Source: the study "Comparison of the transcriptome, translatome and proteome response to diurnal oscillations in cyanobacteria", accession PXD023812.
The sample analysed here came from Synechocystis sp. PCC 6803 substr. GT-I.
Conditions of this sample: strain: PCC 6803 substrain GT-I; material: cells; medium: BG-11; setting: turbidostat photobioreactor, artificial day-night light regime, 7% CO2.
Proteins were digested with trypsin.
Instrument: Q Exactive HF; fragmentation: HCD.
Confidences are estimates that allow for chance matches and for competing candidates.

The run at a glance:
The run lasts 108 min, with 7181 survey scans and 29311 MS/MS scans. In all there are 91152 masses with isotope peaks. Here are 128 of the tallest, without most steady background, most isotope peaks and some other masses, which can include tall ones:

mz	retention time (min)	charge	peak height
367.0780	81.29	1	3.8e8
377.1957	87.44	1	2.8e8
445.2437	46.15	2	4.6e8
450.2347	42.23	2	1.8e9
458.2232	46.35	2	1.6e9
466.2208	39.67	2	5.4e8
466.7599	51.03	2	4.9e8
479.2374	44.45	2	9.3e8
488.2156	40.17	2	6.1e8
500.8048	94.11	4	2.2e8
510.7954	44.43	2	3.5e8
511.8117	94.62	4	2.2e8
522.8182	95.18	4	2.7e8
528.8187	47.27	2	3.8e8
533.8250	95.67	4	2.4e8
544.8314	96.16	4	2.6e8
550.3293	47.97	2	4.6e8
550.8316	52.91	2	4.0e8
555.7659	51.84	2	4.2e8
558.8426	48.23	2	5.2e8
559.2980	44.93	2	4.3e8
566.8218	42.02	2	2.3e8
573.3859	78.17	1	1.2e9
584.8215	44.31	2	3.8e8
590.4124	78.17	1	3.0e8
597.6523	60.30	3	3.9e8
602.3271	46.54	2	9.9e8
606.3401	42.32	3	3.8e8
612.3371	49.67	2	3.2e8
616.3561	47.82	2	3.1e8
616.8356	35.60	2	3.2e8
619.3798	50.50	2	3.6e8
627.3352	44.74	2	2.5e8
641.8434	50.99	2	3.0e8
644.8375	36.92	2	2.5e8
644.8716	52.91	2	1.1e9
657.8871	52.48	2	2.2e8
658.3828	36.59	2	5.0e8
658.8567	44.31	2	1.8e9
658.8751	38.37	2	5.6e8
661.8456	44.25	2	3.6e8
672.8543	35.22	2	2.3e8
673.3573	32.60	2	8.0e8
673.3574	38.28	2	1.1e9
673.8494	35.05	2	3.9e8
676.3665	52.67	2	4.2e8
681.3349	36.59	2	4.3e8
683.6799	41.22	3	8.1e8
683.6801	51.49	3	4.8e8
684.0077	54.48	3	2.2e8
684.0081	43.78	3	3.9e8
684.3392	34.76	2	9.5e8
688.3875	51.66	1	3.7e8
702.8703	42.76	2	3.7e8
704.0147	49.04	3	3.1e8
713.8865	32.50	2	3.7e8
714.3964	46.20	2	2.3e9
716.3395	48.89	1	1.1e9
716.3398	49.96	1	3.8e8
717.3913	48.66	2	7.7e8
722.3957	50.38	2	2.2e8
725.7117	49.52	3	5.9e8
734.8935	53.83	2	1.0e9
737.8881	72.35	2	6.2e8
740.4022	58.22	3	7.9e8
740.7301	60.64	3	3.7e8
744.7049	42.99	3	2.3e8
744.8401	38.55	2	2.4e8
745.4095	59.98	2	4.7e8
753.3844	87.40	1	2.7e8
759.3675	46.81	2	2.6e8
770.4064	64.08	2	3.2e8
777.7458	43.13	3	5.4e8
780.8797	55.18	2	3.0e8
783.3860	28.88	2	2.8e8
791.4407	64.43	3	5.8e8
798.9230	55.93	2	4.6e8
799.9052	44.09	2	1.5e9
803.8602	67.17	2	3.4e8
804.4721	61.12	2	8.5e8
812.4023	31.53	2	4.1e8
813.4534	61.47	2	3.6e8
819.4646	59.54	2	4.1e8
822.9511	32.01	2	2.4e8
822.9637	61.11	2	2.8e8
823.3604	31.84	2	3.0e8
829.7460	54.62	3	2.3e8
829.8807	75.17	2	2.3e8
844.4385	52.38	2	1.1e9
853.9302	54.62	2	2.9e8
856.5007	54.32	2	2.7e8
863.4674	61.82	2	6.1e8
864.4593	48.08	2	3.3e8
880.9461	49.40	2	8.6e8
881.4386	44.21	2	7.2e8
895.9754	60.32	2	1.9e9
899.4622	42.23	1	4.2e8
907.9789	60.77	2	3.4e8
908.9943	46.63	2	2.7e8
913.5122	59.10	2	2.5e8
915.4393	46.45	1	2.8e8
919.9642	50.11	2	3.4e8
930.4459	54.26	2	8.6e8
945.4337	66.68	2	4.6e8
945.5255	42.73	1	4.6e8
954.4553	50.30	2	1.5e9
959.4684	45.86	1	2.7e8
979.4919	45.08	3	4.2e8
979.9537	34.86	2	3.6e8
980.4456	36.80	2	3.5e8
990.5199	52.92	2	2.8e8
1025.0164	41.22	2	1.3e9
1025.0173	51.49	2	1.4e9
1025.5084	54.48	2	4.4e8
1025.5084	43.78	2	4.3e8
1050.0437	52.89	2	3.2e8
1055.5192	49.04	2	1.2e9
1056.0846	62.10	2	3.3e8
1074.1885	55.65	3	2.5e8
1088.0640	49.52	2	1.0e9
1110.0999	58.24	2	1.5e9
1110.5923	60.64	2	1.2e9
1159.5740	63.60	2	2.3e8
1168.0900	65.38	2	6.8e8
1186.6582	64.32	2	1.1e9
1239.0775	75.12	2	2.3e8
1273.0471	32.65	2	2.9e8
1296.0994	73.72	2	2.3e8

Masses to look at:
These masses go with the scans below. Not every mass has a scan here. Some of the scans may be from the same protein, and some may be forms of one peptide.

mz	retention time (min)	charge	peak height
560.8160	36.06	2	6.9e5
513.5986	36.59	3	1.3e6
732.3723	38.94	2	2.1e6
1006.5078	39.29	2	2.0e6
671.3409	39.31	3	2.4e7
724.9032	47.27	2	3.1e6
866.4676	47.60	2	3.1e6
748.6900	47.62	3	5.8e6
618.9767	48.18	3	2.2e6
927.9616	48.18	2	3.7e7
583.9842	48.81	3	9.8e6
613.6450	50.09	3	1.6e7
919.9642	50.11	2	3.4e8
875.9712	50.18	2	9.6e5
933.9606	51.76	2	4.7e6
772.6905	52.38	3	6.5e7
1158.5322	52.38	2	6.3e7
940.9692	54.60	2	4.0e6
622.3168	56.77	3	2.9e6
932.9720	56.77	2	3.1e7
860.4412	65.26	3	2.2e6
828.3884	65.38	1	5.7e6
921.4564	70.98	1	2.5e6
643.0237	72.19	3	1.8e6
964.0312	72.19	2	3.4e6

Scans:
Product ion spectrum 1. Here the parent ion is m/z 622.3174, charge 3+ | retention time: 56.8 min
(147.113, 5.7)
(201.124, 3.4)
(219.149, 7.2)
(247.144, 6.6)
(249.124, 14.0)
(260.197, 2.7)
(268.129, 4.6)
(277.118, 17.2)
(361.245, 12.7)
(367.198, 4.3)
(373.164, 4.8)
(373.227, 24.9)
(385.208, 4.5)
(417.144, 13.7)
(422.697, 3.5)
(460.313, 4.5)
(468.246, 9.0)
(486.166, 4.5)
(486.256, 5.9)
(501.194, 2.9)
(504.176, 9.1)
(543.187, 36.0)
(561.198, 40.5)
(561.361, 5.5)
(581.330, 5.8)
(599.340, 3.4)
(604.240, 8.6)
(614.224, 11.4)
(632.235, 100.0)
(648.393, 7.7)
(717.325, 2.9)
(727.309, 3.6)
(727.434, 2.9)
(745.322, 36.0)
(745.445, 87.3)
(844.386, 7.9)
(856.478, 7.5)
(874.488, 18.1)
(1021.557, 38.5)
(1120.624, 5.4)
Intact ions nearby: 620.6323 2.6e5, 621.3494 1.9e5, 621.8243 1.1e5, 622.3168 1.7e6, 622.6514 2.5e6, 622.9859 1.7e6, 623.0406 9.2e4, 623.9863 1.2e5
Putative IDs:
1. (+26)-MGSDSGALVFEPSTVTIK, very likely
Peak annotations: 147.113 is y1; 201.124 is internal TV; 219.149 is internal VF-28; 247.144 is internal VF; 249.124 is internal FE-28; 260.197 is y2; 277.118 is internal FE; 361.245 is y3; 373.227 is y7^2+; 385.208 is internal PSTV; 417.144 is b4; 460.313 is y4; 486.166 is b5-18; 486.256 is internal PSTVT; 504.176 is b5; 543.187 is b6-18; 561.198 is b6; 561.361 is y5; 599.340 is internal PSTVTI; 604.240 is a7; 614.224 is b7-18; 632.235 is b7; 648.393 is y6; 717.325 is a8; 727.309 is b8-18; 727.434 is y7-18; 745.322 is b8; 745.445 is y7; 844.386 is b9; 856.478 is y8-18; 874.488 is y8; 1021.557 is y9; 1120.624 is y10

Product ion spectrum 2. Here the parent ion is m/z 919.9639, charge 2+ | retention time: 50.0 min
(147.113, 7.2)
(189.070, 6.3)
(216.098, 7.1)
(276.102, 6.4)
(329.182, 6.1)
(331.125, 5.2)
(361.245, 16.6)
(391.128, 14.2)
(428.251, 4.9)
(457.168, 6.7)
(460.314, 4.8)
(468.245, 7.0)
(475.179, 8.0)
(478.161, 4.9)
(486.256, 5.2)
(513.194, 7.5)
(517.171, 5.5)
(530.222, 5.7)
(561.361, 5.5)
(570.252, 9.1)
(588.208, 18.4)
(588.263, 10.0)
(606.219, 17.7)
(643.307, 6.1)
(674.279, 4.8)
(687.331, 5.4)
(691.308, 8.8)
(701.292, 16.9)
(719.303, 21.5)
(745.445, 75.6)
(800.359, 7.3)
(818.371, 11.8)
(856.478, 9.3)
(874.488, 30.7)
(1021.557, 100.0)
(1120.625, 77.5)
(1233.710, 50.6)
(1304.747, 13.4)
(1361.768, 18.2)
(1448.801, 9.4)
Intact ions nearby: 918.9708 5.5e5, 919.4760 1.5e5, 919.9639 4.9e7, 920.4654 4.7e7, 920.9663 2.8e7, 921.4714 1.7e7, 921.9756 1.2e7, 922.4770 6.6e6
Against scan 1, the neutral mass is about 26.02 Da lighter. Shared peaks include that scan's y1, y3, y4, y5, y7, y8, y9 and y10. Shifted by that mass: scan 1's b4 to 391.128, b5 to 478.161, b7 to 606.219, b8 to 719.303, b9 to 818.371.
Putative IDs:
1. MGSDSGALVFEPSTVTIK, near certain
Peak annotations: 147.113 is y1; 189.070 is b2; 216.098 is internal SGA; 276.102 is b3; 329.182 is internal SGAL; 331.125 is internal DSGA; 361.245 is y3; 391.128 is b4; 460.314 is y4; 478.161 is b5; 486.256 is internal PSTVT; 517.171 is b6-18; 561.361 is y5; 588.208 is b7-18; 606.219 is b7; 691.308 is a8; 701.292 is b8-18; 719.303 is b8; 745.445 is y7; 800.359 is b9-18; 818.371 is b9; 856.478 is y8-18; 874.488 is y8; 1021.557 is y9; 1120.625 is y10; 1233.710 is y11; 1304.747 is y12; 1361.768 is y13; 1448.801 is y14

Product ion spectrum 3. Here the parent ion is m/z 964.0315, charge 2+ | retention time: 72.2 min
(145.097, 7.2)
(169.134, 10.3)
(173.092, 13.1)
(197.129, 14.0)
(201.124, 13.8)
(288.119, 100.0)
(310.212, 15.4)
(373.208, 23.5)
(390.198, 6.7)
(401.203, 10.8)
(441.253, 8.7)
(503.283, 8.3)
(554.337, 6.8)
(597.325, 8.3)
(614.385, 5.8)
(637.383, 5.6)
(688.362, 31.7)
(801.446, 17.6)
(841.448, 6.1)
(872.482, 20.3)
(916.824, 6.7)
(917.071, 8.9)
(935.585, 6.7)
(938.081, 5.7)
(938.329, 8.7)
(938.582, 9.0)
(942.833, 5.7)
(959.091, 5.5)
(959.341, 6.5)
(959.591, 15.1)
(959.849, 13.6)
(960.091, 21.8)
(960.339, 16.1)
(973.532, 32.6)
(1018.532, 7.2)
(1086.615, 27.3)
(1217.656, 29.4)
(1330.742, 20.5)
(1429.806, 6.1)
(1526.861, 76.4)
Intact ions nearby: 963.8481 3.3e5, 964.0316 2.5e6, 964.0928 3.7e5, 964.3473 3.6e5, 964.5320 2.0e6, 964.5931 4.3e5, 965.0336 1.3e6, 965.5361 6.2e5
Putative IDs:
1. TADIPVLMLTALGQIQDK, near certain
Peak annotations: 145.097 is a2; 169.134 is internal PV-28; 173.092 is b2; 197.129 is internal PV; 288.119 is b3; 310.212 is internal IPV; 373.208 is a4; 390.198 is y3; 401.203 is b4; 441.253 is internal PVLM; 503.283 is y4; 554.337 is internal PVLML; 597.325 is b6; 688.362 is y6; 801.446 is y7; 841.448 is b8; 872.482 is y8; 973.532 is y9; 1086.615 is y10; 1217.656 is y11; 1330.742 is y12; 1429.806 is y13; 1526.861 is y14

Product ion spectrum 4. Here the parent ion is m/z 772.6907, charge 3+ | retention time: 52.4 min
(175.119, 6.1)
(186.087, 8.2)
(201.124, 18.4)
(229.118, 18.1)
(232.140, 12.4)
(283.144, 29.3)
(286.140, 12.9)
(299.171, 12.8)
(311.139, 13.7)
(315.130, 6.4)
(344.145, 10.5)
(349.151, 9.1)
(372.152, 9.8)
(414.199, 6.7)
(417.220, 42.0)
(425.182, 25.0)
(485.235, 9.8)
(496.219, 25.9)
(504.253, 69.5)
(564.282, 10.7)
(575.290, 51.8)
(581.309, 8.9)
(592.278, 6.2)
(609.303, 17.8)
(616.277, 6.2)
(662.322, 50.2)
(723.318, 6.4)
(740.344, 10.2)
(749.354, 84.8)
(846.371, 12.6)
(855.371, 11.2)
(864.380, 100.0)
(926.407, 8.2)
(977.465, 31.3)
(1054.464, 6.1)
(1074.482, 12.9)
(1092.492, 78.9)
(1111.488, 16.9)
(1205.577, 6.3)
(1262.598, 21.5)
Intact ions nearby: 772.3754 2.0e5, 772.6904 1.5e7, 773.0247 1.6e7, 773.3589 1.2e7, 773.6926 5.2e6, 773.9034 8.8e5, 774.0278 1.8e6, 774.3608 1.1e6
Putative IDs:
1. FYNALMDAQGIDLDSSASGQGR, near certain
Peak annotations: 175.119 is y1; 186.087 is internal NA; 201.124 is internal ID-28; 229.118 is internal ID; 232.140 is y2; 283.144 is a2; 286.140 is internal GID; 299.171 is internal NAL; 311.139 is b2; 315.130 is internal DAQ; 344.145 is internal DLD; 349.151 is internal YNA; 372.152 is internal DAQG; 414.199 is internal QGID; 417.220 is y4; 425.182 is b3; 496.219 is b4; 504.253 is y5; 575.290 is y6; 581.309 is a5; 592.278 is b5-17; 609.303 is b5; 662.322 is y7; 723.318 is b6-17; 740.344 is b6; 749.354 is y8; 846.371 is y9-18; 855.371 is b7; 864.380 is y9; 926.407 is b8; 977.465 is y10; 1054.464 is b9; 1074.482 is y11-18; 1092.492 is y11; 1111.488 is b10; 1205.577 is y12; 1262.598 is y13

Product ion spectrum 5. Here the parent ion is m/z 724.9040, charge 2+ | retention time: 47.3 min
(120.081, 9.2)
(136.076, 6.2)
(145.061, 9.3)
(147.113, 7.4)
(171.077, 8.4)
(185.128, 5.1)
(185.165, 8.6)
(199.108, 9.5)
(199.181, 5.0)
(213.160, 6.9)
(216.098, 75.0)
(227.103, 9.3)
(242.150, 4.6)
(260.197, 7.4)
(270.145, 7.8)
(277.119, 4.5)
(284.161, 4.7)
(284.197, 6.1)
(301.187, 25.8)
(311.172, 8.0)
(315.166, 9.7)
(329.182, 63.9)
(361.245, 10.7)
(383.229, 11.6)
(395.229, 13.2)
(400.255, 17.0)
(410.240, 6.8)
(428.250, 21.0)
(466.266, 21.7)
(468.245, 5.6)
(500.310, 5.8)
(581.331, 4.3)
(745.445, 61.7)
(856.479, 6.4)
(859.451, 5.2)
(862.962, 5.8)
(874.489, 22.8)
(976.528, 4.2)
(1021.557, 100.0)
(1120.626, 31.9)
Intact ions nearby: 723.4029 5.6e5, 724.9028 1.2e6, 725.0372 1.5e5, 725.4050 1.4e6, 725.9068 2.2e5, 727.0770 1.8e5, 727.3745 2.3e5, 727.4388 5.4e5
Relative to scan 2, the neutral mass is about 390.12 Da lighter. Shared peaks include scan 2's y1, y3, y7, y8, y9 and y10. Moved by the same mass: scan 2's b7 to 216.098 (b3 here), b8 to 329.182 (b4 here), b9 to 428.250 (b5 here).
Putative IDs:
1. SGALVFEPSTVTIK, near certain
Peak annotations: 120.081 is immonium F; 145.061 is b2; 147.113 is y1; 185.128 is internal AL; 185.165 is internal LV-28; 199.108 is internal EP-28; 213.160 is internal LV; 216.098 is b3; 227.103 is internal EP; 242.150 is internal GAL; 260.197 is y2; 277.119 is internal FE; 284.197 is internal ALV; 301.187 is a4; 311.172 is b4-18; 329.182 is b4; 361.245 is y3; 400.255 is a5; 410.240 is b5-18; 428.250 is b5; 745.445 is y7; 856.479 is y8-18; 874.489 is y8; 1021.557 is y9; 1120.626 is y10

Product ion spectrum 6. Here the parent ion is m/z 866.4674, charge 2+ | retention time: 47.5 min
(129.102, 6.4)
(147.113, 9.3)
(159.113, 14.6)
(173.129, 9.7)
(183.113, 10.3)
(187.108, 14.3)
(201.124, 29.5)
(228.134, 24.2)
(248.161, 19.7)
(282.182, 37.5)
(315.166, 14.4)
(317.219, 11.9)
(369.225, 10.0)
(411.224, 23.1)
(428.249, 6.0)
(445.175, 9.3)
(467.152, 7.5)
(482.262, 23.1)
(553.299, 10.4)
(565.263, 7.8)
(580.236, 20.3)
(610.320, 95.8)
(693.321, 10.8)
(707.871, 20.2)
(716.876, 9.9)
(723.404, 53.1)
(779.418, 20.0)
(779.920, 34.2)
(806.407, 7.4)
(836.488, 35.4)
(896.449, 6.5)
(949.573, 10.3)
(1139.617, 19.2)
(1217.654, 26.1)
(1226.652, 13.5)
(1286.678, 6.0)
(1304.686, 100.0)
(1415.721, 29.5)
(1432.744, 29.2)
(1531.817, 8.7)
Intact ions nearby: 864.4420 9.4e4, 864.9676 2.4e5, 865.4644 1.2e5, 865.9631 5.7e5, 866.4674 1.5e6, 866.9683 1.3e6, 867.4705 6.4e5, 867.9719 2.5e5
Putative IDs:
1. ISVQSNGN(-nh3)LLIGAAYTK, long shot
2. ISVQSN(-nh3)GNLLIGAAYTK, long shot
Peak annotations (top candidate): 129.102 is y1-18; 147.113 is y1; 159.113 is internal SV-28; 173.129 is a2; 183.113 is b2-18; 187.108 is internal SV; 201.124 is b2; 228.134 is internal VQ; 248.161 is y2; 282.182 is b3-18; 315.166 is internal SVQ; 411.224 is y3; 428.249 is b4; 482.262 is y4; 553.299 is y5; 610.320 is y6; 707.871 is y14-18^2+; 716.876 is y14^2+; 723.404 is y7; 836.488 is y8; 896.449 is b9; 949.573 is y9; 1217.654 is y12; 1286.678 is y13-18; 1304.686 is y13; 1415.721 is y14-17; 1432.744 is y14; 1531.817 is y15

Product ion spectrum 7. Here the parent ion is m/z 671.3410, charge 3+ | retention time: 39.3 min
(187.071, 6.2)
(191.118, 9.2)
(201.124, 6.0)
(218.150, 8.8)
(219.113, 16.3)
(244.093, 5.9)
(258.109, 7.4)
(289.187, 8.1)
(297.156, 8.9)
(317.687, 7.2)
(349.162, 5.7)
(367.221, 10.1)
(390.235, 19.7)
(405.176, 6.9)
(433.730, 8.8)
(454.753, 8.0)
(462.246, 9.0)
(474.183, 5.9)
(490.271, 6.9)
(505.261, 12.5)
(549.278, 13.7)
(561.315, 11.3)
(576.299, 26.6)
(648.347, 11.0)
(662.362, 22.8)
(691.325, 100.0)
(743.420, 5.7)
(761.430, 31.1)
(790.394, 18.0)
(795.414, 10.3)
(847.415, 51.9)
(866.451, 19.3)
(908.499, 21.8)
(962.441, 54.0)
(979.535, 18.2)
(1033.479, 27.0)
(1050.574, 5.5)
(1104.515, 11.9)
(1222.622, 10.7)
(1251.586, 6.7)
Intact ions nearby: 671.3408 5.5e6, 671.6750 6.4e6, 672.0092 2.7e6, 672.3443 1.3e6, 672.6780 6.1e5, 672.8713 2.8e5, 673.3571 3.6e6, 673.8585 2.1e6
Putative IDs:
1. LSPHNIVFAADGVDADTAAK, near certain
Peak annotations: 187.071 is internal AD; 191.118 is internal FA-28; 201.124 is b2; 218.150 is y2; 219.113 is internal FA; 244.093 is internal ADG; 258.109 is internal AAD; 289.187 is y3; 349.162 is internal PHN; 390.235 is y4; 405.176 is internal FAAD; 454.753 is b8^2+; 462.246 is internal PHNI; 490.271 is b9^2+; 505.261 is y5; 549.278 is b5; 561.315 is internal PHNIV; 576.299 is y6; 662.362 is b6; 691.325 is y7; 743.420 is b7-18; 761.430 is b7; 790.394 is y8; 847.415 is y9; 908.499 is b8; 962.441 is y10; 979.535 is b9; 1033.479 is y11; 1050.574 is b10; 1104.515 is y12; 1222.622 is b12; 1251.586 is y13

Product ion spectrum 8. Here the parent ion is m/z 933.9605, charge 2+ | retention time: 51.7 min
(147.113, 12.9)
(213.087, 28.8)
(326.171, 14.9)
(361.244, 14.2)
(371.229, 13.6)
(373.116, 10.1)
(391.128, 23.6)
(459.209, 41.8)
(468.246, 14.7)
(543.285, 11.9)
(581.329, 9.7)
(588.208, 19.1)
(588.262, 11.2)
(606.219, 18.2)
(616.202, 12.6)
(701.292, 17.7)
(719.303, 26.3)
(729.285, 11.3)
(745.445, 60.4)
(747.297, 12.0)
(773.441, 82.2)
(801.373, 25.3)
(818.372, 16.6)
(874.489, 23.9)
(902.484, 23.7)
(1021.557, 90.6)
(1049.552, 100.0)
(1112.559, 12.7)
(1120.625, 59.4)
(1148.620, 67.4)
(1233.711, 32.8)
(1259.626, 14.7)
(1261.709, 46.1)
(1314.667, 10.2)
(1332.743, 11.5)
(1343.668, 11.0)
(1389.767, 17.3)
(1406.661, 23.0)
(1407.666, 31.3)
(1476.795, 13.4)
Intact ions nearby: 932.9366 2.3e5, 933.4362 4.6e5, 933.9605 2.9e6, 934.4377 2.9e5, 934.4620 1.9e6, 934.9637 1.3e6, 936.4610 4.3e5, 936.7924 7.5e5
Compared with scan 2, the neutral mass is about 27.99 Da heavier. Recurring here: that scan's b4, b7, b8, b9, y1 and y3. Shifted by that mass: scan 2's y7 to 773.441, y8 to 902.484, y9 to 1049.552, y10 to 1148.620, y11 to 1261.709.
Putative IDs:
1. MGSDSGALVFEPS(fo)TVTIK, toss-up
2. MGSDSGALVFEPST(fo)VTIK, long shot
Peak annotations (top candidate): 147.113 is y1; 213.087 is internal PS(fo); 361.244 is y3; 373.116 is b4-18; 391.128 is b4; 588.208 is b7-18; 606.219 is b7; 701.292 is b8-18; 719.303 is b8; 773.441 is y7; 818.372 is b9; 902.484 is y8; 1049.552 is y9; 1148.620 is y10; 1261.709 is y11; 1332.743 is y12; 1389.767 is y13; 1476.795 is y14

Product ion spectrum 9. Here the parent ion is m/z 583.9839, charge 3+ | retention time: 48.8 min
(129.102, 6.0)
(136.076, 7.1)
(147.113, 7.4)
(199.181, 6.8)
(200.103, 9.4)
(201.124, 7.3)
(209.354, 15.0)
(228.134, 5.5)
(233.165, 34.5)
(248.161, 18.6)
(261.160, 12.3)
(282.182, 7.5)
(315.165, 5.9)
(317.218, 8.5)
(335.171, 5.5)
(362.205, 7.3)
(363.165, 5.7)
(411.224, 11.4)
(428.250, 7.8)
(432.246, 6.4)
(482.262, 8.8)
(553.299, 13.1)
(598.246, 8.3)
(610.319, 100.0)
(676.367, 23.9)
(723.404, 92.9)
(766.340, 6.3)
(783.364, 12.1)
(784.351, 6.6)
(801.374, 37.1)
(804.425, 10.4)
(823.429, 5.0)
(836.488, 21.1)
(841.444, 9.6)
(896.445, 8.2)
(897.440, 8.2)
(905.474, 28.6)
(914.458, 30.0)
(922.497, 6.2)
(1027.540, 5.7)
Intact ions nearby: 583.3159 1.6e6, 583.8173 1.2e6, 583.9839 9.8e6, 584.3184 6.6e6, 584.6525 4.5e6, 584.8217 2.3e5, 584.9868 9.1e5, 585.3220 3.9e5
Putative IDs:
1. ISVQSN(deam)GNLLIGAAYTK, likely
2. ISVQSNGN(deam)LLIGAAYTK, long shot
Peak annotations (top candidate): 129.102 is y1-18; 136.076 is immonium Y; 147.113 is y1; 200.103 is internal GAA; 201.124 is b2; 228.134 is internal VQ; 248.161 is y2; 282.182 is b3-18; 315.165 is internal SVQ; 362.205 is y7^2+; 363.165 is internal GAAY; 411.224 is y3; 428.250 is b4; 482.262 is y4; 553.299 is y5; 610.319 is y6; 723.404 is y7; 783.364 is b8-18; 784.351 is b8-17; 801.374 is b8; 836.488 is y8; 896.445 is b9-18; 914.458 is b9; 1027.540 is b10

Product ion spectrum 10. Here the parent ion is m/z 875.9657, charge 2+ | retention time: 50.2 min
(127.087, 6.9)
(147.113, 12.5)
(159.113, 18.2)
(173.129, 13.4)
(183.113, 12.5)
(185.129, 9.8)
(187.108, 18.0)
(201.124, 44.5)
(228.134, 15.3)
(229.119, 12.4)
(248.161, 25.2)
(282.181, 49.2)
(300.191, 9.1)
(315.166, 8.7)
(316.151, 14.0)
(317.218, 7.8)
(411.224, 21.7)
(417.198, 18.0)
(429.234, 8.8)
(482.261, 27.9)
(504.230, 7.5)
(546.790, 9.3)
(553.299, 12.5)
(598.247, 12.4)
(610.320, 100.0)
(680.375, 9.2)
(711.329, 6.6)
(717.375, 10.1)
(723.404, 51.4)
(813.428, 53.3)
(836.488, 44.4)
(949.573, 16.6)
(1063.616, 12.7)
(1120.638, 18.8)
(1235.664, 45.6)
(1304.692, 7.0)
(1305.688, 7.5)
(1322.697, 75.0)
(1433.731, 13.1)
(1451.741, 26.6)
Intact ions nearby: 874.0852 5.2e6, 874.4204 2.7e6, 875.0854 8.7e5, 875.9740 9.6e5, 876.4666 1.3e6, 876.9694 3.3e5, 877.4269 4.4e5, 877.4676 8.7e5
Putative IDs:
1. ISVQ(deam)SN(deam)GNLLIGAAYTK, near certain
Peak annotations: 147.113 is y1; 159.113 is internal SV-28; 173.129 is a2; 183.113 is b2-18; 187.108 is internal SV; 201.124 is b2; 228.134 is internal NL; 229.119 is internal VQ(deam); 248.161 is y2; 282.181 is b3-18; 300.191 is b3; 316.151 is internal SVQ(deam); 411.224 is y3; 429.234 is b4; 482.261 is y4; 553.299 is y5; 610.320 is y6; 717.375 is y14-18^2+; 723.404 is y7; 836.488 is y8; 949.573 is y9; 1063.616 is y10; 1120.638 is y11; 1235.664 is y12; 1304.692 is y13-18; 1305.688 is y13-18 isotope; 1322.697 is y13; 1433.731 is y14-18; 1451.741 is y14

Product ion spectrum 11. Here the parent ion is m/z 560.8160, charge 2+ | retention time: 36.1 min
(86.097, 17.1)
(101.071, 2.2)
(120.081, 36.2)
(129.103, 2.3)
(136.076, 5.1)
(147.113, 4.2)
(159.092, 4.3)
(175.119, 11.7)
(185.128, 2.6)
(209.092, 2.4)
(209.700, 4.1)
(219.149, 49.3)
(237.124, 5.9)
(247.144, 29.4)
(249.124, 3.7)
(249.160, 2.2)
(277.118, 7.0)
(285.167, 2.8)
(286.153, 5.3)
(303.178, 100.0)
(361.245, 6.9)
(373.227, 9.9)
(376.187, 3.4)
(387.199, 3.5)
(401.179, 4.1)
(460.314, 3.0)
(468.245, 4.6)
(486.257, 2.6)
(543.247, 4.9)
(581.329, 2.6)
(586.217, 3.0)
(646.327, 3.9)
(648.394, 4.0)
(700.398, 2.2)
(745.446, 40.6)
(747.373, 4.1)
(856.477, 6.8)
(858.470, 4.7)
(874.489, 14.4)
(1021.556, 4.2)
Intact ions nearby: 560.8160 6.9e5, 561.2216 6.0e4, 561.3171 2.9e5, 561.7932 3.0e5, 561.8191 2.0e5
Compared with scan 5, the neutral mass is about 328.18 Da lighter. Recurring here: that scan's y1, y3, y7, y8 and y9.
Putative IDs:
1. VFEPSTVTIK, near certain
Peak annotations: 86.097 is immonium L/I; 120.081 is immonium F; 129.103 is y1-18; 147.113 is y1; 219.149 is a2; 247.144 is b2; 249.124 is internal FE-28; 277.118 is internal FE; 361.245 is y3; 373.227 is y7^2+; 376.187 is b3; 460.314 is y4; 486.257 is internal PSTVT; 648.394 is y6; 745.446 is y7; 856.477 is y8-18; 874.489 is y8; 1021.556 is y9

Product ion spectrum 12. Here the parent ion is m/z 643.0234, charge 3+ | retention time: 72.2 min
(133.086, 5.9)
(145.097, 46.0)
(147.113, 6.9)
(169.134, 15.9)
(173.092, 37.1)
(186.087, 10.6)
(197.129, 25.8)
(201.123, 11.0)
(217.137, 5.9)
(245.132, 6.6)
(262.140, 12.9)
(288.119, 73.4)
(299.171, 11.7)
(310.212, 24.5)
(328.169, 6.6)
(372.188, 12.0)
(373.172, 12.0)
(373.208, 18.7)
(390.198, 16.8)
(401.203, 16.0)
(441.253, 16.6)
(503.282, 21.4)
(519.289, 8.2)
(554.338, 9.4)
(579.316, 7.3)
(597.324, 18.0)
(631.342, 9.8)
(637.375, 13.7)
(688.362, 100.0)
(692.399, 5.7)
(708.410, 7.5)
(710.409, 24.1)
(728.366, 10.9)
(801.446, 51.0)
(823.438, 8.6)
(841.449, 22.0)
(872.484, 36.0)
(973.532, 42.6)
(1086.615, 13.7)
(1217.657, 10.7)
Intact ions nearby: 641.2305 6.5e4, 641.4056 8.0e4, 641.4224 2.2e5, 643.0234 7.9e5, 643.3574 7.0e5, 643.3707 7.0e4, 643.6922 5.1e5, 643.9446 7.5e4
Same neutral mass as scan 3, at another charge and at about the same time. Shared peaks include that scan's y3, y4, y6, y7, y8, y9, y10 and y11.
Putative IDs:
1. TADIPVLMLTALGQIQDK, near certain
Peak annotations: 145.097 is a2; 147.113 is y1; 169.134 is internal PV-28; 173.092 is b2; 186.087 is internal GQ; 197.129 is internal PV; 217.137 is internal LM-28; 245.132 is internal LM; 262.140 is y2; 288.119 is b3; 299.171 is internal LGQ; 310.212 is internal IPV; 372.188 is y3-18; 373.172 is y3-17; 373.208 is a4; 390.198 is y3; 401.203 is b4; 441.253 is internal PVLM; 503.282 is y4; 554.338 is internal PVLML; 579.316 is b6-18; 597.324 is b6; 631.342 is y5; 688.362 is y6; 692.399 is b7-18; 710.409 is b7; 801.446 is y7; 823.438 is b8-18; 841.449 is b8; 872.484 is y8; 973.532 is y9; 1086.615 is y10; 1217.657 is y11

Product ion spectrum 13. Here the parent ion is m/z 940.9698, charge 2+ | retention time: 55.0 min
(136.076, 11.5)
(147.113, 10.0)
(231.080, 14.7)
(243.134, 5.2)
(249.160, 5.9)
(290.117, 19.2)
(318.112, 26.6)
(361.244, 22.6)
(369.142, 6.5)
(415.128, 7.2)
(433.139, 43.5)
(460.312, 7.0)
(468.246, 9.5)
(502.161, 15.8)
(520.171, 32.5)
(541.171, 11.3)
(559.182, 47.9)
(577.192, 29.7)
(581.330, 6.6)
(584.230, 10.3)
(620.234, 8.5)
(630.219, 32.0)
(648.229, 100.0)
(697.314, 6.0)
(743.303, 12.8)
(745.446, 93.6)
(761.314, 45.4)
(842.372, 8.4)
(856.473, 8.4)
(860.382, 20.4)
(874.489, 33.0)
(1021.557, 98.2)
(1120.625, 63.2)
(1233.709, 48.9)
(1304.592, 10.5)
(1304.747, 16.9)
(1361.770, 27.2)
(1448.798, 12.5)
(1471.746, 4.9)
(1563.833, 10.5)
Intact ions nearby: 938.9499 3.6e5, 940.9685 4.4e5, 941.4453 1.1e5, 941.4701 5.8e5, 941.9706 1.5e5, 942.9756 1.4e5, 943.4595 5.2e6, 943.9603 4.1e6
Against scan 1, this peptide measures about 15.99 Da heavier. Shared peaks include scan 1's y1, y3, y4, y7, y8, y9 and y10. Moved by the same mass: that scan's b4 to 433.139, b5 to 520.171, b6 to 577.192, b7 to 648.229, b8 to 761.314.
Putative IDs:
1. (+26)-M(ox)GSDSGALVFEPSTVTIK, likely
Peak annotations: 147.113 is y1; 231.080 is b2; 290.117 is a3; 318.112 is b3; 361.244 is y3; 369.142 is b4-64; 415.128 is b4-18; 433.139 is b4; 460.312 is y4; 502.161 is b5-18; 520.171 is b5; 559.182 is b6-18; 577.192 is b6; 584.230 is b7-64; 620.234 is a7; 630.219 is b7-18; 648.229 is b7; 697.314 is b8-64; 743.303 is b8-18; 745.446 is y7; 761.314 is b8; 842.372 is b9-18; 856.473 is y8-18; 860.382 is b9; 874.489 is y8; 1021.557 is y9; 1120.625 is y10; 1233.709 is y11; 1304.747 is y12; 1361.770 is y13; 1448.798 is y14; 1563.833 is y15

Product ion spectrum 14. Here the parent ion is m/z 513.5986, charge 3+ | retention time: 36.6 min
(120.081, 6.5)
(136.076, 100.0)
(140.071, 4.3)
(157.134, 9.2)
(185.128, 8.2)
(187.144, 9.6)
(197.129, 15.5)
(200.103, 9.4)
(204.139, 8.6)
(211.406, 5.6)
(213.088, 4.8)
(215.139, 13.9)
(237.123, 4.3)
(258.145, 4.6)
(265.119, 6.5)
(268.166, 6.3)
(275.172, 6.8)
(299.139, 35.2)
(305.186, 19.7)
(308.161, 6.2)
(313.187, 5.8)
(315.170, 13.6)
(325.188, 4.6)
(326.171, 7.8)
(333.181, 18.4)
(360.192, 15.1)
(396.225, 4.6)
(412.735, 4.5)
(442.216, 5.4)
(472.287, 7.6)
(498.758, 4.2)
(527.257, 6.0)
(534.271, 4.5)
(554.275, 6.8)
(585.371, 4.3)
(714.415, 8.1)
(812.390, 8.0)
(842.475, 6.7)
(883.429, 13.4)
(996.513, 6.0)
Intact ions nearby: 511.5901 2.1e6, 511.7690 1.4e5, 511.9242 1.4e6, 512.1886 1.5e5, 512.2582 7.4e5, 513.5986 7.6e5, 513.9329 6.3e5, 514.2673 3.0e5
Putative IDs:
1. ETLAQIAADVHDQK, very likely
Peak annotations: 213.088 is b2-18; 258.145 is y2-17; 275.172 is y2; 326.171 is b3-18; 442.216 is y8^2+; 498.758 is y9^2+; 527.257 is y4; 554.275 is y10-17^2+; 812.390 is y7; 883.429 is y8; 996.513 is y9

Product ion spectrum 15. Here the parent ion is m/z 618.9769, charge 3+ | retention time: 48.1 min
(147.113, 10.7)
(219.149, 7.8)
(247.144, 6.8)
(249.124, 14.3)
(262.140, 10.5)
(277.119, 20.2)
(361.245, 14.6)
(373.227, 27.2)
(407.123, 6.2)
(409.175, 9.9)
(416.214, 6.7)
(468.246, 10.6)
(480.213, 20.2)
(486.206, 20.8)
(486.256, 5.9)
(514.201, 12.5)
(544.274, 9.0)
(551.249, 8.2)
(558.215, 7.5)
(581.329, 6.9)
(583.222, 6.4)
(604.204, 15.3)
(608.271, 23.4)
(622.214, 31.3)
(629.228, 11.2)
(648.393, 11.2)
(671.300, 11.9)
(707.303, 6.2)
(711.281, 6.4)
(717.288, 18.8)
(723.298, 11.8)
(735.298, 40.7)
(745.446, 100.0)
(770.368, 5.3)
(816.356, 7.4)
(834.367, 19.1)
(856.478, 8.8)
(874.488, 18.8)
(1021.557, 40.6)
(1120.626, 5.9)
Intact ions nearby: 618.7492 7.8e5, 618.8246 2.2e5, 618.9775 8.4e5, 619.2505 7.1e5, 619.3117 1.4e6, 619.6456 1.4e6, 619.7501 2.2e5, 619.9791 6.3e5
Against scan 2, the neutral mass is about 16.00 Da heavier. Recurring here: scan 2's y1, y3, y7, y8, y9 and y10. Shifted by that mass: that scan's b4 to 407.123, b7 to 622.214, b8 to 735.298, b9 to 834.367.
Putative IDs:
1. M(ox)GSDSGALVFEPSTVTIK, near certain
Peak annotations: 147.113 is y1; 219.149 is internal VF-28; 247.144 is internal VF; 249.124 is internal FE-28; 277.119 is internal FE; 361.245 is y3; 373.227 is y7^2+; 407.123 is b4; 486.256 is internal PSTVT; 558.215 is b7-64; 604.204 is b7-18; 622.214 is b7; 648.393 is y6; 671.300 is b8-64; 707.303 is a8; 717.288 is b8-18; 735.298 is b8; 745.446 is y7; 770.368 is b9-64; 816.356 is b9-18; 834.367 is b9; 856.478 is y8-18; 874.488 is y8; 1021.557 is y9; 1120.626 is y10

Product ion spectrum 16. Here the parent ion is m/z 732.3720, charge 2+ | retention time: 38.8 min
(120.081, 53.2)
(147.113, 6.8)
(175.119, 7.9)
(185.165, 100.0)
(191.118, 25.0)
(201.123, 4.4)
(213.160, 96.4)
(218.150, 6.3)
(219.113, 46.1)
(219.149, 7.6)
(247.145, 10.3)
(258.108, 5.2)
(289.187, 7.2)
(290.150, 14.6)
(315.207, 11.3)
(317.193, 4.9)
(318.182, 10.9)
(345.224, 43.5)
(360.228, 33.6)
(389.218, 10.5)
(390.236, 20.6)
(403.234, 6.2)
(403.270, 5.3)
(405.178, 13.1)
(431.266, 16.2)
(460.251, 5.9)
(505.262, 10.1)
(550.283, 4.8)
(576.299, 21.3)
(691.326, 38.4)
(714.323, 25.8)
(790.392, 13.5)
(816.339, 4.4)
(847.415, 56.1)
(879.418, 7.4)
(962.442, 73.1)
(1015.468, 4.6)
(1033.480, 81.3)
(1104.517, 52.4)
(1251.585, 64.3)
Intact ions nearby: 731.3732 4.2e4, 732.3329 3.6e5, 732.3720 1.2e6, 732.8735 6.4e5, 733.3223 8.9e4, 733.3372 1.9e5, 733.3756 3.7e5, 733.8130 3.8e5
Compared with scan 7, this peptide measures about 548.27 Da lighter. Shared peaks include that scan's y6, y7, y8, y9, y10, y11, y12 and y13. Shifted by that mass: scan 7's b7 to 213.160 (b2 here), b8 to 360.228 (b3 here), b9 to 431.266 (b4 here).
Putative IDs:
1. IVFAADGVDADTAAK, near certain
Peak annotations: 120.081 is immonium F; 147.113 is y1; 185.165 is a2; 191.118 is internal FA-28; 201.123 is y2-17; 213.160 is b2; 218.150 is y2; 219.113 is internal FA; 219.149 is internal VF-28; 247.145 is internal VF; 258.108 is internal AAD; 289.187 is y3; 290.150 is internal FAA; 318.182 is internal VFA; 360.228 is b3; 389.218 is internal VFAA; 390.236 is y4; 403.270 is a4; 405.178 is internal FAAD; 431.266 is b4; 505.262 is y5; 576.299 is y6; 691.326 is y7; 790.392 is y8; 847.415 is y9; 962.442 is y10; 1015.468 is y11-18; 1033.480 is y11; 1104.517 is y12; 1251.585 is y13

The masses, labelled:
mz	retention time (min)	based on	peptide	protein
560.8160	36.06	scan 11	VFEPSTVTIK	petE
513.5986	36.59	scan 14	ETLAQIAADVHDQK	Slr0909 protein (Q55375)
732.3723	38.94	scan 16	IVFAADGVDADTAAK	petE
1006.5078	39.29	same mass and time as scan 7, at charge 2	LSPHNIVFAADGVDADTAAK	petE
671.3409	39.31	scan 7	LSPHNIVFAADGVDADTAAK	petE
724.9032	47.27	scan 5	SGALVFEPSTVTIK	petE
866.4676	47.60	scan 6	ISVQSNGN(-nh3)LLIGAAYTK (only a guess)	Sll0822 protein (Q55432), if the peptide is right
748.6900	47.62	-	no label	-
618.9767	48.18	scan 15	M(ox)GSDSGALVFEPSTVTIK	petE
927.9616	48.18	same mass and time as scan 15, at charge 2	M(ox)GSDSGALVFEPSTVTIK	petE
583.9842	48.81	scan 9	ISVQSN(deam)GNLLIGAAYTK (site uncertain)	Sll0822 protein (Q55432)
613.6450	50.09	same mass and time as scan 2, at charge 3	MGSDSGALVFEPSTVTIK	petE
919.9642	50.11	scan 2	MGSDSGALVFEPSTVTIK	petE
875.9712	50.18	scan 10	ISVQ(deam)SN(deam)GNLLIGAAYTK	Sll0822 protein (Q55432)
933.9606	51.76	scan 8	MGSDSGALVFEPS(fo)TVTIK (site uncertain)	petE
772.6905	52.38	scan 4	FYNALMDAQGIDLDSSASGQGR	Sll0822 protein (Q55432)
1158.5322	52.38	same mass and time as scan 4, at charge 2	FYNALMDAQGIDLDSSASGQGR	Sll0822 protein (Q55432)
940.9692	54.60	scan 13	(+26)-M(ox)GSDSGALVFEPSTVTIK (uncertain)	petE, if the peptide is right
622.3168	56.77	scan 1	(+26)-MGSDSGALVFEPSTVTIK	petE
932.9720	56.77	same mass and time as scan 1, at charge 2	(+26)-MGSDSGALVFEPSTVTIK	petE
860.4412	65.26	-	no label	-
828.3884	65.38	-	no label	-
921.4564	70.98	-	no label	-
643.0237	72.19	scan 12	TADIPVLMLTALGQIQDK	rpaA
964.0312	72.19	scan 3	TADIPVLMLTALGQIQDK	rpaA

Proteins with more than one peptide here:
- Scans 1, 2, 5, 7, 8, 11, 15 and 16: 5 peptides of Plastocyanin (petE, P21697). These scans cover residues 35-52 and 64-83 of its 126 residues. Scan 13 may belong here too.
- Scans 4, 9 and 10: 2 peptides of Sll0822 protein (sll0822, Q55432). These scans cover residues 52-73 and 82-98 of its 129 residues. Scan 6 may belong here too.